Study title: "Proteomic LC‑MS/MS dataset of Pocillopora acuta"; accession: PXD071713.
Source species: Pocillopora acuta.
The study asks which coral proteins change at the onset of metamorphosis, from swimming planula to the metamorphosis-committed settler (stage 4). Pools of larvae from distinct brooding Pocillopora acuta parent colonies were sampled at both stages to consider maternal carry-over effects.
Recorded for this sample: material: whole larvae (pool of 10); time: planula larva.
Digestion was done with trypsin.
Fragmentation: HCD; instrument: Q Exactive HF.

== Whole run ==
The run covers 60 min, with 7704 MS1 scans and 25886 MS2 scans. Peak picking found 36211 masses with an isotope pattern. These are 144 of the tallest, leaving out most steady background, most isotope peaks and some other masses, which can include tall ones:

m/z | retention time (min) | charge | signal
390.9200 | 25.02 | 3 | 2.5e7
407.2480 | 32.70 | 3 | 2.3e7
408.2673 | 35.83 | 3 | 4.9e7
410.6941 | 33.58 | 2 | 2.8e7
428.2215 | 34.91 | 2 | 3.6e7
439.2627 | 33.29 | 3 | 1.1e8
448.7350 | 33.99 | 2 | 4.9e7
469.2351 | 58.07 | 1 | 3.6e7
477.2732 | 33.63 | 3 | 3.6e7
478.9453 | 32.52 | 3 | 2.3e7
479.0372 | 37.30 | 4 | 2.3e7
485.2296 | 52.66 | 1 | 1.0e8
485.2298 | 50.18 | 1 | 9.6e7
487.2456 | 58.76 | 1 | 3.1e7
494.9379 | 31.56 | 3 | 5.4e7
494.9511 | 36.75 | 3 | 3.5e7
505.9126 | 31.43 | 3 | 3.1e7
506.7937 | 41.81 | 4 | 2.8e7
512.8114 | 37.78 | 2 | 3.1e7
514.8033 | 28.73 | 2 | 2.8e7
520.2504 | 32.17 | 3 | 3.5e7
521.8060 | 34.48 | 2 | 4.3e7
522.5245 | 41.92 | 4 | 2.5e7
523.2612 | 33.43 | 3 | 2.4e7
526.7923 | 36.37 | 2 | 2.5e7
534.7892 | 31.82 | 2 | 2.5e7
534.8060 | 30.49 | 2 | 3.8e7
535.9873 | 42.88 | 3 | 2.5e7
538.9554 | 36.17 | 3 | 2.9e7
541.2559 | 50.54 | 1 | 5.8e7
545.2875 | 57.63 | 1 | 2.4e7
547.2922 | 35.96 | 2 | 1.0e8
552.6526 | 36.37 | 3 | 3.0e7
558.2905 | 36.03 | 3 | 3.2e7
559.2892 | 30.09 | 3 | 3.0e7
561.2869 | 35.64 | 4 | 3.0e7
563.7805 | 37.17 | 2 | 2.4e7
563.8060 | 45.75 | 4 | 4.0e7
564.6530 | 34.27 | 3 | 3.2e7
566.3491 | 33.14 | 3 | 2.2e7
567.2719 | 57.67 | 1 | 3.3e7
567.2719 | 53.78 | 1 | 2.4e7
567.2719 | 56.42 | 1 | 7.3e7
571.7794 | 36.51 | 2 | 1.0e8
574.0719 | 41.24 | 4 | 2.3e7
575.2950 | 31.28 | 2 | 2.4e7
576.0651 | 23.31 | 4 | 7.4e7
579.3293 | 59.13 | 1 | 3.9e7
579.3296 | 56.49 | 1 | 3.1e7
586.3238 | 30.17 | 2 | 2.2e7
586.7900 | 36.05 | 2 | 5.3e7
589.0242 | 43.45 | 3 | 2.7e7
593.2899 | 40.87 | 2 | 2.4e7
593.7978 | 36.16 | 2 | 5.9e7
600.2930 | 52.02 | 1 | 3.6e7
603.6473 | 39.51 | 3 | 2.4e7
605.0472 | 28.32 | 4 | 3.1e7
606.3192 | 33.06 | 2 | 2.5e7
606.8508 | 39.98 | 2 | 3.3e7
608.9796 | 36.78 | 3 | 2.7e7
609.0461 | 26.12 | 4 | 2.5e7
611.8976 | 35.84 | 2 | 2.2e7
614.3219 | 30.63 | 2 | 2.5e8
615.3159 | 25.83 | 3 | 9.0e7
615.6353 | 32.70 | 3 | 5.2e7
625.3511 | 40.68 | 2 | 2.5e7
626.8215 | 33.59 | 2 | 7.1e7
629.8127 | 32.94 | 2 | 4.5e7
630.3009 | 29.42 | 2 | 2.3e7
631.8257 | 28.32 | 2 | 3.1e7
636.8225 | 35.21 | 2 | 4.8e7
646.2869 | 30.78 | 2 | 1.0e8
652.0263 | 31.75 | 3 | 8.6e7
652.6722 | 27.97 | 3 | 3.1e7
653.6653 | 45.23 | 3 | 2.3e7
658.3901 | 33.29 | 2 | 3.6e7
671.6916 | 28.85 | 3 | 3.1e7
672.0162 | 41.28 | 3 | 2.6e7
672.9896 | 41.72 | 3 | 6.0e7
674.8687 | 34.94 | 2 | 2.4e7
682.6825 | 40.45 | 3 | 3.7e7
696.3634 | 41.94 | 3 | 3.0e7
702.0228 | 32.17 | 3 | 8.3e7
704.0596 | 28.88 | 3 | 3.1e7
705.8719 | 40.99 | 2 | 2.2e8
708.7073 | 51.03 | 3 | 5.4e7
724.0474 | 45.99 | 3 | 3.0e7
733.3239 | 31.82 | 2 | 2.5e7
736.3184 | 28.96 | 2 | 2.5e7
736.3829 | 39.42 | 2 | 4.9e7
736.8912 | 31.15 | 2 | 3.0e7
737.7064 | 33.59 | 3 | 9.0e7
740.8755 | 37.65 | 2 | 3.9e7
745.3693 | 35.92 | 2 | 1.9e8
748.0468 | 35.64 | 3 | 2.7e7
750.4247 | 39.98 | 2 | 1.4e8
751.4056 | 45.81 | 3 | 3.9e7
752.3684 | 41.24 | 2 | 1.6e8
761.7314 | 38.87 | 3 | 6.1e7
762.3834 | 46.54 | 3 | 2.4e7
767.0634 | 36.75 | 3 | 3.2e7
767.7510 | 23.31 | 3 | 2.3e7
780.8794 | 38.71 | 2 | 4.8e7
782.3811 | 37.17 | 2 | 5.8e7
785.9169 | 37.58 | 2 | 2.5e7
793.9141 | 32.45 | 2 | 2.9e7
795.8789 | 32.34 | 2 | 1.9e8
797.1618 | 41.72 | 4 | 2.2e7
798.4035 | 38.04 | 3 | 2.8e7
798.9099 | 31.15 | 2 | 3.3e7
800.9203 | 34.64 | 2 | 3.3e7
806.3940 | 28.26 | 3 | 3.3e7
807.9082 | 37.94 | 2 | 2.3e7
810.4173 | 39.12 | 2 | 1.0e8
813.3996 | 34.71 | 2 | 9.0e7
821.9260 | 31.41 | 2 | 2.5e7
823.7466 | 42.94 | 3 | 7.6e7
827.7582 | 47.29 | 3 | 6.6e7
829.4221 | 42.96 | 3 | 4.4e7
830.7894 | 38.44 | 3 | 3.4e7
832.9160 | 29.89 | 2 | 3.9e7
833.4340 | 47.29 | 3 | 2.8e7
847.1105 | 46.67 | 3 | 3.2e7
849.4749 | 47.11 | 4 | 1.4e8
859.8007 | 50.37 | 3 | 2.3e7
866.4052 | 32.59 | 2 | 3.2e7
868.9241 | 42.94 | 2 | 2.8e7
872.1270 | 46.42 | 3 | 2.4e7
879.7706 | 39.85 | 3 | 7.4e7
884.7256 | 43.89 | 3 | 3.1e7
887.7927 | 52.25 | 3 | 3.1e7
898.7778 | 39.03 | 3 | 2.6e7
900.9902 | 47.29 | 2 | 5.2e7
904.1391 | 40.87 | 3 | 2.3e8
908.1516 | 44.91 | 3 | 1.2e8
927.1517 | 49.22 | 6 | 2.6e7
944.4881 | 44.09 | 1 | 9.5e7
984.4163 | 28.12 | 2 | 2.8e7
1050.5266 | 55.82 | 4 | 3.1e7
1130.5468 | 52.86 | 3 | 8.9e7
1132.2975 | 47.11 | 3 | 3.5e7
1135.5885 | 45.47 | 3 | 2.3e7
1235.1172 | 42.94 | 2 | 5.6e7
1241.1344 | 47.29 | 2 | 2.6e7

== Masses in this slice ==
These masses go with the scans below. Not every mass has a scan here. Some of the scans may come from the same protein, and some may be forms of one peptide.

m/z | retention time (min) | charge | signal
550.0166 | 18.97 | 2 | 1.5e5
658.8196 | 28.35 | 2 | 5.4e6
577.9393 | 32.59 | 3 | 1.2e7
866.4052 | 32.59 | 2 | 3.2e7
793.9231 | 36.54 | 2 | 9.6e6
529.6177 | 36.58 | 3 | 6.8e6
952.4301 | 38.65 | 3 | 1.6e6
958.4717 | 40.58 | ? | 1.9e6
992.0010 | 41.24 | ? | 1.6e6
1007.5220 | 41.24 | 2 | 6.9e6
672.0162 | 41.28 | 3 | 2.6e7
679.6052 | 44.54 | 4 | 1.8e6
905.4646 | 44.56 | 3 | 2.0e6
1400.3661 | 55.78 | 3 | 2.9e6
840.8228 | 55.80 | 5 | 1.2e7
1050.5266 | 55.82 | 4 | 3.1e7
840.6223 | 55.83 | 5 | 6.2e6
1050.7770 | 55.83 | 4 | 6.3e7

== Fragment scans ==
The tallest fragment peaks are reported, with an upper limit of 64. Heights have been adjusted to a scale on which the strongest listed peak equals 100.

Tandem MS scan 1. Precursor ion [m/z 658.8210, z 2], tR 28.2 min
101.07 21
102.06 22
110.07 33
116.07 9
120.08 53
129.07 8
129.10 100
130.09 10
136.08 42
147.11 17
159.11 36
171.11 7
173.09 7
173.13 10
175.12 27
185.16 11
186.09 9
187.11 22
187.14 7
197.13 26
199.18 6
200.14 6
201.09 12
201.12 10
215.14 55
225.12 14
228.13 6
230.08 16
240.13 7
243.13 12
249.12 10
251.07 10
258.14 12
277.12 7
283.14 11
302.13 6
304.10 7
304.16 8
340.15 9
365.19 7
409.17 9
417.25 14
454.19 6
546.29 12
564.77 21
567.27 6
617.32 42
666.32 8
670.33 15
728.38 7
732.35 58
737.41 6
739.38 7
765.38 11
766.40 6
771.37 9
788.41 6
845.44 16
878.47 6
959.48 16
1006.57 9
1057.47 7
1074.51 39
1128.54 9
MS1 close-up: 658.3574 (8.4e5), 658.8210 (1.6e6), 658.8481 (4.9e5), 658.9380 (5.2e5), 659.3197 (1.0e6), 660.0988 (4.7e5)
What each peak is:
a1+	102.06
y1+	175.12
a2+	215.14
b2-H2O+	225.12
b2+	243.13
y2+	304.16
b3-H2O+	340.15
y3+	417.25
b4-H2O+	454.19
y4+	546.29
b5-H2O+	567.27
y5+	617.32
y6+	732.35
y7+	845.44
y8+	959.48
y9-NH3+	1057.47
y9+	1074.51
Match: EIDNLDAELER
Probability correct: 0.99

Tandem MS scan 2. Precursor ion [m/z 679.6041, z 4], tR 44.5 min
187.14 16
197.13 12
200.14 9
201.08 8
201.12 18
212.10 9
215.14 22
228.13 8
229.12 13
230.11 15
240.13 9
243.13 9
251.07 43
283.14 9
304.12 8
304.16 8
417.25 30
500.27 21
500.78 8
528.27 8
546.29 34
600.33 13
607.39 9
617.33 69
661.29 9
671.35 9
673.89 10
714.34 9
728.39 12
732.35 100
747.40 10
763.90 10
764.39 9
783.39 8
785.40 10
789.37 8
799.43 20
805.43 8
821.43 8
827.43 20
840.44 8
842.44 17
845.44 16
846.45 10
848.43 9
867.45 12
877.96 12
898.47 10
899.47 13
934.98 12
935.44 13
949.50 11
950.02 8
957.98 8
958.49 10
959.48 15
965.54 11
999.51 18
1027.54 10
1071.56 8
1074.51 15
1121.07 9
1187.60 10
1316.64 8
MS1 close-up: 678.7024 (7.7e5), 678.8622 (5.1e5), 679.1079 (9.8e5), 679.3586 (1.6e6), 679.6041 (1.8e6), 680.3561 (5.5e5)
What each peak is:
AK internal	200.14
VE-CO internal	201.12
TQ-H2O internal	212.10
EL-CO internal	215.14
NL internal	228.13
VE internal	229.12
TQ internal	230.11
EL internal	243.13
b3-H2O+	283.14
y2+	304.16
y3+	417.25
ELEK internal	500.27
y4-H2O+	528.27
y4+	546.29
y5+	617.33
y6-H2O+	714.34
y6+	732.35
b14++	763.90
b8+	799.43
y7-H2O+	827.43
y7+	845.44
b16++	877.96
b17++	934.98
y16++	957.98
y8+	959.48
b10+	1027.54
y9+	1074.51
y10+	1187.60
y11+	1316.64
Match: ATQAEAKVVELEKEIDNLDAELER at M+2
Probability correct: 0.99

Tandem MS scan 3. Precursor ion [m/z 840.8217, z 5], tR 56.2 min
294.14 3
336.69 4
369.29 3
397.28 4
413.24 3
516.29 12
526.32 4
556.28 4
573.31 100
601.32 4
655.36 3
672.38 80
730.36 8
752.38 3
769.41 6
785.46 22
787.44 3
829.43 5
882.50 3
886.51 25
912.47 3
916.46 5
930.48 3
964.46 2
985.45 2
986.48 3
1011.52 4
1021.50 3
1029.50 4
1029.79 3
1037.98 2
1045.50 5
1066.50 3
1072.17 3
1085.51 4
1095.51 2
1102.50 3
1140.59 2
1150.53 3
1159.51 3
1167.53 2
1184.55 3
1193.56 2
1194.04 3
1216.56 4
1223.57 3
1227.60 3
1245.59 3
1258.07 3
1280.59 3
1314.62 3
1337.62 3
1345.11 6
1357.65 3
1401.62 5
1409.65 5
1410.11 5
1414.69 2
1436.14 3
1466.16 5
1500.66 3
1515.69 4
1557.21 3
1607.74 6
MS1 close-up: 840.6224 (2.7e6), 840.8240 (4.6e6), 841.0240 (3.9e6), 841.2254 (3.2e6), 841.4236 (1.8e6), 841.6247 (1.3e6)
What each peak is:
y6++	336.69
a4+	369.29
b4+	397.28
AVLE internal	413.24
y4+	516.29
b5+	526.32
y5-NH3+	556.28
y5+	573.31
y6-NH3+	655.36
y6+	672.38
b7-NH3+	752.38
b7+	769.41
y7+	785.46
b8+	882.50
y8+	886.51
b28+++	1072.17
b19++	1085.51
b10+	1140.59
b21-H2O++	1184.55
b21++	1193.56
b24++	1357.65
b28++	1607.74
Match: IAVLENELEETENRAEEAEESVKTLEEEVTLVGNNLR at M+1
Probability correct: 0.60
Other candidates: IAVLENELEETEN[Deamidated]RAEEAEESVKTLEEEVTLVGNNLR (prob. 0.30)

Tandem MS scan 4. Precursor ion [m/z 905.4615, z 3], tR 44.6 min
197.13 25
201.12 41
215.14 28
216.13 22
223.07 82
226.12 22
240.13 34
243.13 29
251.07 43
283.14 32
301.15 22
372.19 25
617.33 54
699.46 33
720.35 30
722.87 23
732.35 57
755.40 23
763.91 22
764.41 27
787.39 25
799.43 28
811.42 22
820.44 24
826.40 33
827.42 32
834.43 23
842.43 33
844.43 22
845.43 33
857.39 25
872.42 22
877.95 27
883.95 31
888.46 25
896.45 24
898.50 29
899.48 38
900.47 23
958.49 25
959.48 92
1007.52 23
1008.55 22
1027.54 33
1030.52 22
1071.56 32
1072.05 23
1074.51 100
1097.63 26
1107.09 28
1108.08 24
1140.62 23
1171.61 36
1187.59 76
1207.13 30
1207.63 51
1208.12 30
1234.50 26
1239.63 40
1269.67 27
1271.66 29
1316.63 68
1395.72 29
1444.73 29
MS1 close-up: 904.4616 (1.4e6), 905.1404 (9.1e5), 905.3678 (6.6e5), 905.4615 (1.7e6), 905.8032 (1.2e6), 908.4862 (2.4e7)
What each peak is:
EL-CO internal	215.14
EL internal	243.13
b3-H2O+	283.14
b3+	301.15
b4+	372.19
y5+	617.33
y12++	722.87
y6+	732.35
b14-NH3++	755.40
b14++	763.91
b14++ isotope	764.41
y13++	787.39
b8+	799.43
y7-H2O+	827.42
y7+	845.43
b9+	898.50
y8+	959.48
y17++	1007.52
b10+	1027.54
y18++	1071.56
y9+	1074.51
y19++	1107.09
b11+	1140.62
y20++	1171.61
y10+	1187.59
y21++	1207.13
y21++ isotope	1207.63
b12+	1269.67
y11+	1316.63
y12+	1444.73
Match: ATQAEAKVVELEKEIDNLDAELER at M+1
Probability correct: 0.90

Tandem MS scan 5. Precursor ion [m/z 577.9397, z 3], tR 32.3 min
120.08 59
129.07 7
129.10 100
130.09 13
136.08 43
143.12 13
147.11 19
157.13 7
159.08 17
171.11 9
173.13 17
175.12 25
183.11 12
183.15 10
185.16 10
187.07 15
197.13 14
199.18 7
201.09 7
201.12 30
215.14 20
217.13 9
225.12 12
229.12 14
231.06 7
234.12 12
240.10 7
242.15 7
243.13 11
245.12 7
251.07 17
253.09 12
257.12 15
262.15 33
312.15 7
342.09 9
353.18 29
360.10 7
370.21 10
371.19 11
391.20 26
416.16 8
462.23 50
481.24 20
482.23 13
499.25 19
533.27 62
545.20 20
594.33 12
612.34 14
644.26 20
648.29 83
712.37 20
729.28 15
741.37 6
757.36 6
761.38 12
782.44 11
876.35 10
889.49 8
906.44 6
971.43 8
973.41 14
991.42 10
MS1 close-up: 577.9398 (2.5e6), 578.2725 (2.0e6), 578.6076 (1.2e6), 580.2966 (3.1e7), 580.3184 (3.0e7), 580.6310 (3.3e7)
What each peak is:
DA-CO internal	159.08
y1+	175.12
DA internal	187.07
DL-CO internal	201.12
a2+	215.14
b2-H2O+	225.12
DL internal	229.12
DD internal	231.06
LQ internal	242.15
b2+	243.13
y2-NH3+	245.12
QQ internal	257.12
y2+	262.15
EDD-H2O internal	342.09
b3-H2O+	353.18
EDD internal	360.10
LQQ internal	370.21
b3+	371.19
y3+	391.20
y4+	462.23
b4-H2O+	481.24
b4-NH3+	482.23
b4+	499.25
y5+	533.27
b5-H2O+	594.33
b5+	612.34
y6+	648.29
b6+	741.37
y7+	761.38
b8+	971.43
y9+	991.42
Match: ELQQIEDDLDAAESR
Probability correct: 0.99

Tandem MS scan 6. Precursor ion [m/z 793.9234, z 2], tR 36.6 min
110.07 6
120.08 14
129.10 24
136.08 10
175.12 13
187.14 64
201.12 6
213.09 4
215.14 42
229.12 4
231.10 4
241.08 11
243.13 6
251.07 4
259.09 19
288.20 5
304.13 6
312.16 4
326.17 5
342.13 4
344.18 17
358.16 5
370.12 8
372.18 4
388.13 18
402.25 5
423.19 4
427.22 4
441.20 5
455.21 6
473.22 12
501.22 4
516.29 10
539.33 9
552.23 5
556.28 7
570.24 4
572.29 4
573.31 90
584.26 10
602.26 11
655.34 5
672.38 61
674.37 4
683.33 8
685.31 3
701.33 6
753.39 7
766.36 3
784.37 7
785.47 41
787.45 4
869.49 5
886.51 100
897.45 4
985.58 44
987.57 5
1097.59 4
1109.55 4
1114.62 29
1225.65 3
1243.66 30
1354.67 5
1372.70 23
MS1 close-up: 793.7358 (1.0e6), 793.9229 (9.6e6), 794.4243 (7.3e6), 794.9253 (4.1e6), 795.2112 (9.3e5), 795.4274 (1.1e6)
What each peak is:
y1+	175.12
a2+	187.14
VT internal	201.12
b2+	215.14
EV internal	229.12
EE-CO internal	231.10
EE-H2O internal	241.08
LE internal	243.13
EE internal	259.09
y2+	288.20
b3-H2O+	326.17
b3+	344.18
EEV internal	358.16
EEE-H2O internal	370.12
LEE internal	372.18
EEE internal	388.13
y3+	402.25
b4-H2O+	455.21
b4+	473.22
LEEE internal	501.22
y4+	516.29
y5+	573.31
b5-H2O+	584.26
b5+	602.26
y6+	672.38
b6-H2O+	683.33
b6+	701.33
b7-H2O+	784.37
y7+	785.47
y8-NH3+	869.49
y8+	886.51
b8-H2O+	897.45
y9+	985.58
y10-NH3+	1097.59
y10+	1114.62
y11-H2O+	1225.65
y11+	1243.66
y12+	1372.70
Match: TLEEEVTLVGNNLR
Probability correct: 0.99

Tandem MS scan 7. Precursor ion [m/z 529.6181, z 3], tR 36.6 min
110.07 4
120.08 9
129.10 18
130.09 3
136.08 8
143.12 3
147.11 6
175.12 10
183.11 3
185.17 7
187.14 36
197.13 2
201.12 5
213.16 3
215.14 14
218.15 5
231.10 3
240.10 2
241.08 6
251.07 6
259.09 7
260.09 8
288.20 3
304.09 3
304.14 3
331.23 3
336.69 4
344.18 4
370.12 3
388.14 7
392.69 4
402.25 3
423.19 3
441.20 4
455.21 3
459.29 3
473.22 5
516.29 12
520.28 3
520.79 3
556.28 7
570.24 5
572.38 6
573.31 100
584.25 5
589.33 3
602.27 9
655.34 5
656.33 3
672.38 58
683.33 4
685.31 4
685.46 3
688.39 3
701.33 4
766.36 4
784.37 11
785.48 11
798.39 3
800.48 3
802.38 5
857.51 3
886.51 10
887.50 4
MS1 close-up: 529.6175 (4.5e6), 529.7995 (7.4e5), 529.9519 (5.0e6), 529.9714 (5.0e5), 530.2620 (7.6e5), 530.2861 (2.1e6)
Same neutral mass as scan 6, in a different charge state and at about the same time. The peaks in common include that scan's b6+, y1+, y2+, y3+, y4+, y5+, y6+ and y8+.
What each peak is:
y1+	175.12
VT-H2O internal	183.11
LV-CO internal	185.17
a2+	187.14
b2-H2O+	197.13
VT internal	201.12
LV internal	213.16
b2+	215.14
EE-CO internal	231.10
EE-H2O internal	241.08
EE internal	259.09
y2+	288.20
y6++	336.69
b3+	344.18
EEE-H2O internal	370.12
EEE internal	388.14
y3+	402.25
b4-H2O+	455.21
b4+	473.22
y4+	516.29
y5-NH3+	556.28
y5+	573.31
b5-H2O+	584.25
b5+	602.27
y6+	672.38
b6-H2O+	683.33
b6+	701.33
b7-H2O+	784.37
b7+	802.38
y8+	886.51
Match: TLEEEVTLVGNNLR
Probability correct: 0.99

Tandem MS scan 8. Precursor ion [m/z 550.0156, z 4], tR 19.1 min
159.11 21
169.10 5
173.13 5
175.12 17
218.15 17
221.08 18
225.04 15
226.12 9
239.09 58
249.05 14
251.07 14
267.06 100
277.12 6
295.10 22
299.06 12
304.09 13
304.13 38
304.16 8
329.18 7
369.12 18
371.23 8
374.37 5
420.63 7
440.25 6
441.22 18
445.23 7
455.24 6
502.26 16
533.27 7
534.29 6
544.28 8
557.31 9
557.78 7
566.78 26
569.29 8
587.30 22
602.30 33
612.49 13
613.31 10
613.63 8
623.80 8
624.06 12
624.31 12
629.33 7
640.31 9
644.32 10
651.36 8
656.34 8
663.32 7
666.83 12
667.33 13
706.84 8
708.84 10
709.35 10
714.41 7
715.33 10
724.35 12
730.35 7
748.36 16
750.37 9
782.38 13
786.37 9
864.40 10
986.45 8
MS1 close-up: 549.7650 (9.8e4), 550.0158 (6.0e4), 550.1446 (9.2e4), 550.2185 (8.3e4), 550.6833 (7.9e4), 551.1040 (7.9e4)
What each peak is:
y2+	218.15
y3-H2O+	329.18
b3+	371.23
b4-H2O+	440.25
y9++	502.26
y10-H2O++	557.78
y10++	566.78
b5-H2O+	569.29
b5+	587.30
y11++	602.30
y6-H2O+	629.33
y12++	666.83
y12++ isotope	667.33
y13-NH3++	715.33
b6+	750.37
b7+	864.40
Match: KLESEYNEAEERATQAEAK at M+1
Probability correct: 0.90

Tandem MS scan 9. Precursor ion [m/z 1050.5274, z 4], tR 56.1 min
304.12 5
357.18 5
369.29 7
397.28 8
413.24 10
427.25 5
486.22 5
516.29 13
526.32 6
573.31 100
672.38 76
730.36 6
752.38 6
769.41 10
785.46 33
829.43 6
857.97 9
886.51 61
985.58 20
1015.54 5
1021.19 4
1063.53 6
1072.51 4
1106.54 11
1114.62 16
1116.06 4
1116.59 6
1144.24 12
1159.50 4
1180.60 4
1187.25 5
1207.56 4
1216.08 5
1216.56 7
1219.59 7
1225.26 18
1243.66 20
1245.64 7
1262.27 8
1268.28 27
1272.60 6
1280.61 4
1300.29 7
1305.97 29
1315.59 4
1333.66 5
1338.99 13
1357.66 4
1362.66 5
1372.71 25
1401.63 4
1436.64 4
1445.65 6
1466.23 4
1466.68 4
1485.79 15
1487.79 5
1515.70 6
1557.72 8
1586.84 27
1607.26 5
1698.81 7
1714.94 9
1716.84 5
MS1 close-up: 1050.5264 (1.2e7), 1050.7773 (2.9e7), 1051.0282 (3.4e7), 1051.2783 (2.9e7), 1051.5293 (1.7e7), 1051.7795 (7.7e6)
Relative to scan 7, the neutral mass is about 2612.25 Da heavier. Recurring here: that scan's y4+, y5+, y6+ and y8+.
What each peak is:
LEN internal	357.18
a4+	369.29
b4+	397.28
AVLE internal	413.24
LENE internal	486.22
y4+	516.29
b5+	526.32
y5+	573.31
y6+	672.38
b7-NH3+	752.38
b7+	769.41
y7+	785.46
y15++	857.97
y8+	886.51
y9+	985.58
y18++	1015.54
y28+++	1063.53
y29+++	1106.54
y10+	1114.62
y30+++	1144.24
y31+++	1187.25
y32+++	1225.26
y11+	1243.66
y33+++	1268.28
y34+++	1305.97
y35+++	1338.99
b24++	1357.66
y36+++	1362.66
y12+	1372.71
y13+	1485.79
y14+	1586.84
b30-H2O++	1698.81
y15+	1714.94
Match: IAVLENELEETENRAEEAEESVKTLEEEVTLVGNNLR
Probability correct: 0.99

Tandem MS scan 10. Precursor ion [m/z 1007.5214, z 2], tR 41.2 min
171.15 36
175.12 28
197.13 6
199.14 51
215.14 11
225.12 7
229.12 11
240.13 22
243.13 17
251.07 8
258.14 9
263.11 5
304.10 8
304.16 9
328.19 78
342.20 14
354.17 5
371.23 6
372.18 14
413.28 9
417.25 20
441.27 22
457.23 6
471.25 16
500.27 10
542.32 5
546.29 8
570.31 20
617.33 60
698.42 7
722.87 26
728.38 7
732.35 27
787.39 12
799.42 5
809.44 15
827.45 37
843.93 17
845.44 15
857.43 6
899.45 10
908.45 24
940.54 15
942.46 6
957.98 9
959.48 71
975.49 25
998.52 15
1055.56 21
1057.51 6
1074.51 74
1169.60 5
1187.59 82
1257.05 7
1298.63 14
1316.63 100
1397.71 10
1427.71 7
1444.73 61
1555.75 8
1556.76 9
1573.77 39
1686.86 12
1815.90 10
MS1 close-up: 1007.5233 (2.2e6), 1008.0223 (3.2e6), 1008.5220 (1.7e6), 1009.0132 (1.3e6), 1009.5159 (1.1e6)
Relative to scan 1, this peptide measures about 697.40 Da heavier. Shared peaks include that scan's y2+, y3+, y4+, y5+, y6+, y7+, y8+ and y9+. Moved by the same mass: scan 1's b2+ to 940.54 (b8+ here).
What each peak is:
a2+	171.15
y1+	175.12
b2+	199.14
EL-CO internal	215.14
EL-H2O internal	225.12
VE internal	229.12
EK-H2O internal	240.13
EL internal	243.13
EK internal	258.14
y2+	304.16
b3+	328.19
VEL internal	342.20
ELE-H2O internal	354.17
LEK internal	371.23
ELE internal	372.18
a4+	413.28
y3+	417.25
b4+	441.27
VELE internal	471.25
ELEK internal	500.27
a5+	542.32
y4+	546.29
b5+	570.31
y5+	617.33
y12++	722.87
y6+	732.35
y13++	787.39
b7-H2O+	809.44
b7+	827.45
y14++	843.93
y7+	845.44
y15-H2O++	899.45
y15++	908.45
b8+	940.54
y16++	957.98
y8+	959.48
parent-H2O++	998.52
b9+	1055.56
y9+	1074.51
b10+	1169.60
y10+	1187.59
y11-H2O+	1298.63
y11+	1316.63
b12+	1397.71
y12-NH3+	1427.71
y12+	1444.73
y13-H2O+	1555.75
y13-NH3+	1556.76
y13+	1573.77
y14+	1686.86
y15+	1815.90
Match: VVELEKEIDNLDAELER
Probability correct: 0.99

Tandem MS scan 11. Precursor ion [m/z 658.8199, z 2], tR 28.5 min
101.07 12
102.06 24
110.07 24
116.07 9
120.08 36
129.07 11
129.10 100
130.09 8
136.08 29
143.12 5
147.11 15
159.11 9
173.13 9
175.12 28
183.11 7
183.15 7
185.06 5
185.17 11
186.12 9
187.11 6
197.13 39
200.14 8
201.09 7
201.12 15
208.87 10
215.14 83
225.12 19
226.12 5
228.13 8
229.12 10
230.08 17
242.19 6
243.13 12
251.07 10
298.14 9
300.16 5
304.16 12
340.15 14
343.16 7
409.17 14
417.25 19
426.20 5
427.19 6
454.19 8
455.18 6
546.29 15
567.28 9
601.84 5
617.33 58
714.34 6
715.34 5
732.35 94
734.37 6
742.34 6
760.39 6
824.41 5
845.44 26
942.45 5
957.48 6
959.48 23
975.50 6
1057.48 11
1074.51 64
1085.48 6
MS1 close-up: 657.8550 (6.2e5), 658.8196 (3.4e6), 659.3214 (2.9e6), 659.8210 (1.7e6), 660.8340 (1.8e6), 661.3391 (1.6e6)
Same precursor as scan 1 and at about the same time. The peaks in common include scan 1's y2+, y3+, y4+, y5+, y6+, y7+, y8+ and y9+.
What each peak is:
a1+	102.06
y1+	175.12
NL-CO internal	200.14
AE internal	201.09
ID-CO internal	201.12
a2+	215.14
b2-H2O+	225.12
NL internal	228.13
ID internal	229.12
DN internal	230.08
b2+	243.13
LDA internal	300.16
y2+	304.16
b3-H2O+	340.15
IDN internal	343.16
y3+	417.25
b4-H2O+	454.19
b4-NH3+	455.18
y4+	546.29
b5-H2O+	567.28
y5+	617.33
y6-H2O+	714.34
y6+	732.35
y7+	845.44
y8-NH3+	942.45
y8+	959.48
y9-NH3+	1057.48
y9+	1074.51
Match: EIDNLDAELER
Probability correct: 0.99

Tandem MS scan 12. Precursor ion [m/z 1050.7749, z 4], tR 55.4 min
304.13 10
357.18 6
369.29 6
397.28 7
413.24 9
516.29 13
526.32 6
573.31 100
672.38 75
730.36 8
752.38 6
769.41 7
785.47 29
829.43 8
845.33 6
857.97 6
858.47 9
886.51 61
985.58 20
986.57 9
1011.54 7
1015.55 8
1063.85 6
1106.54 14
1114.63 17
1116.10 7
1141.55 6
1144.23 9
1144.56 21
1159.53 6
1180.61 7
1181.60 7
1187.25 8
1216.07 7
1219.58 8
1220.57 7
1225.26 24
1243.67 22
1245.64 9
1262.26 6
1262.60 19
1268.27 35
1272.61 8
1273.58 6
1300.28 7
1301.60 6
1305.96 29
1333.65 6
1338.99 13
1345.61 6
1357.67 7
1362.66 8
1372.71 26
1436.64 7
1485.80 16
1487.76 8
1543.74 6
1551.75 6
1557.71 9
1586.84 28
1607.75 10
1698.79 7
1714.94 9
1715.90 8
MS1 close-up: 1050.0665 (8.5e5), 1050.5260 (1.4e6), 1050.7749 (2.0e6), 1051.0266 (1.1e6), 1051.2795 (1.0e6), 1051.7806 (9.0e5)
What each peak is:
LEN internal	357.18
a4+	369.29
b4+	397.28
AVLE internal	413.24
y4+	516.29
b5+	526.32
y5+	573.31
y6+	672.38
b7-NH3+	752.38
b7+	769.41
y7+	785.47
y15++	857.97
y15++ isotope	858.47
y8+	886.51
y9+	985.58
b9+	1011.54
y18++	1015.55
y29+++	1106.54
y10+	1114.63
y30+++	1144.23
y30+++ isotope	1144.56
y31+++	1187.25
y32+++	1225.26
y11+	1243.67
y33+++	1268.27
y34+++	1305.96
y35+++	1338.99
b24++	1357.67
y36+++	1362.66
y12+	1372.71
y13+	1485.80
y14+	1586.84
b28++	1607.75
b30-H2O++	1698.79
y15+	1714.94
Match: IAVLENELEETENRAEEAEESVKTLEEEVTLVGNNLR at M+1
Probability correct: 0.65
Other candidates: IAVLENELEETEN[Deamidated]RAEEAEESVKTLEEEVTLVGNNLR (prob. 0.15); anything else (prob. 0.20)

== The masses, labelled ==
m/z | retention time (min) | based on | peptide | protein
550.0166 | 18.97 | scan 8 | KLESEYNEAEERATQAEAK at M+1 | Tropomyosin (A0A3M6TVE0)
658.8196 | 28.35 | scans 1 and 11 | EIDNLDAELER | Tropomyosin (A0A3M6TVE0)
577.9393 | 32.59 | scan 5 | ELQQIEDDLDAAESR | Tropomyosin (A0A3M6TVE0)
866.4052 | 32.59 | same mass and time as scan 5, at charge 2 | ELQQIEDDLDAAESR | Tropomyosin (A0A3M6TVE0)
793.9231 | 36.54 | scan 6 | TLEEEVTLVGNNLR | Tropomyosin (A0A3M6TVE0)
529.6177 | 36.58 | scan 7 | TLEEEVTLVGNNLR | Tropomyosin (A0A3M6TVE0)
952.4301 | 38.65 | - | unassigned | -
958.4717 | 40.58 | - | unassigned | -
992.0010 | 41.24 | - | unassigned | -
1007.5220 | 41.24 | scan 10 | VVELEKEIDNLDAELER | Tropomyosin (A0A3M6TVE0)
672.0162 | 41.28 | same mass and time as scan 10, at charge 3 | VVELEKEIDNLDAELER | Tropomyosin (A0A3M6TVE0)
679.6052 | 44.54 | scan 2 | ATQAEAKVVELEKEIDNLDAELER at M+2 | Tropomyosin (A0A3M6TVE0)
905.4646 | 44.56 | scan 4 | ATQAEAKVVELEKEIDNLDAELER at M+1 | Tropomyosin (A0A3M6TVE0)
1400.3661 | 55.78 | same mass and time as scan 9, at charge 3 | IAVLENELEETENRAEEAEESVKTLEEEVTLVGNNLR | Tropomyosin (A0A3M6TVE0)
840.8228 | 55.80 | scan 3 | IAVLENELEETENRAEEAEESVKTLEEEVTLVGNNLR at M+1 (uncertain) | Tropomyosin (A0A3M6TVE0)
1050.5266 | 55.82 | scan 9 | IAVLENELEETENRAEEAEESVKTLEEEVTLVGNNLR | Tropomyosin (A0A3M6TVE0)
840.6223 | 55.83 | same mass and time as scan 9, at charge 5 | IAVLENELEETENRAEEAEESVKTLEEEVTLVGNNLR | Tropomyosin (A0A3M6TVE0)
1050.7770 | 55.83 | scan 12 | IAVLENELEETENRAEEAEESVKTLEEEVTLVGNNLR at M+1 (uncertain) | Tropomyosin (A0A3M6TVE0)

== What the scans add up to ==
- Scans 1, 2, 3, 4, 5, 6, 7, 8, 9, 10, 11 and 12: 7 peptides of Tropomyosin (pdam_00000811, A0A3M6TVE0, Pocillopora damicornis). These scans cover residues 49-63, 127-163 and 185-220 of its 242 residues.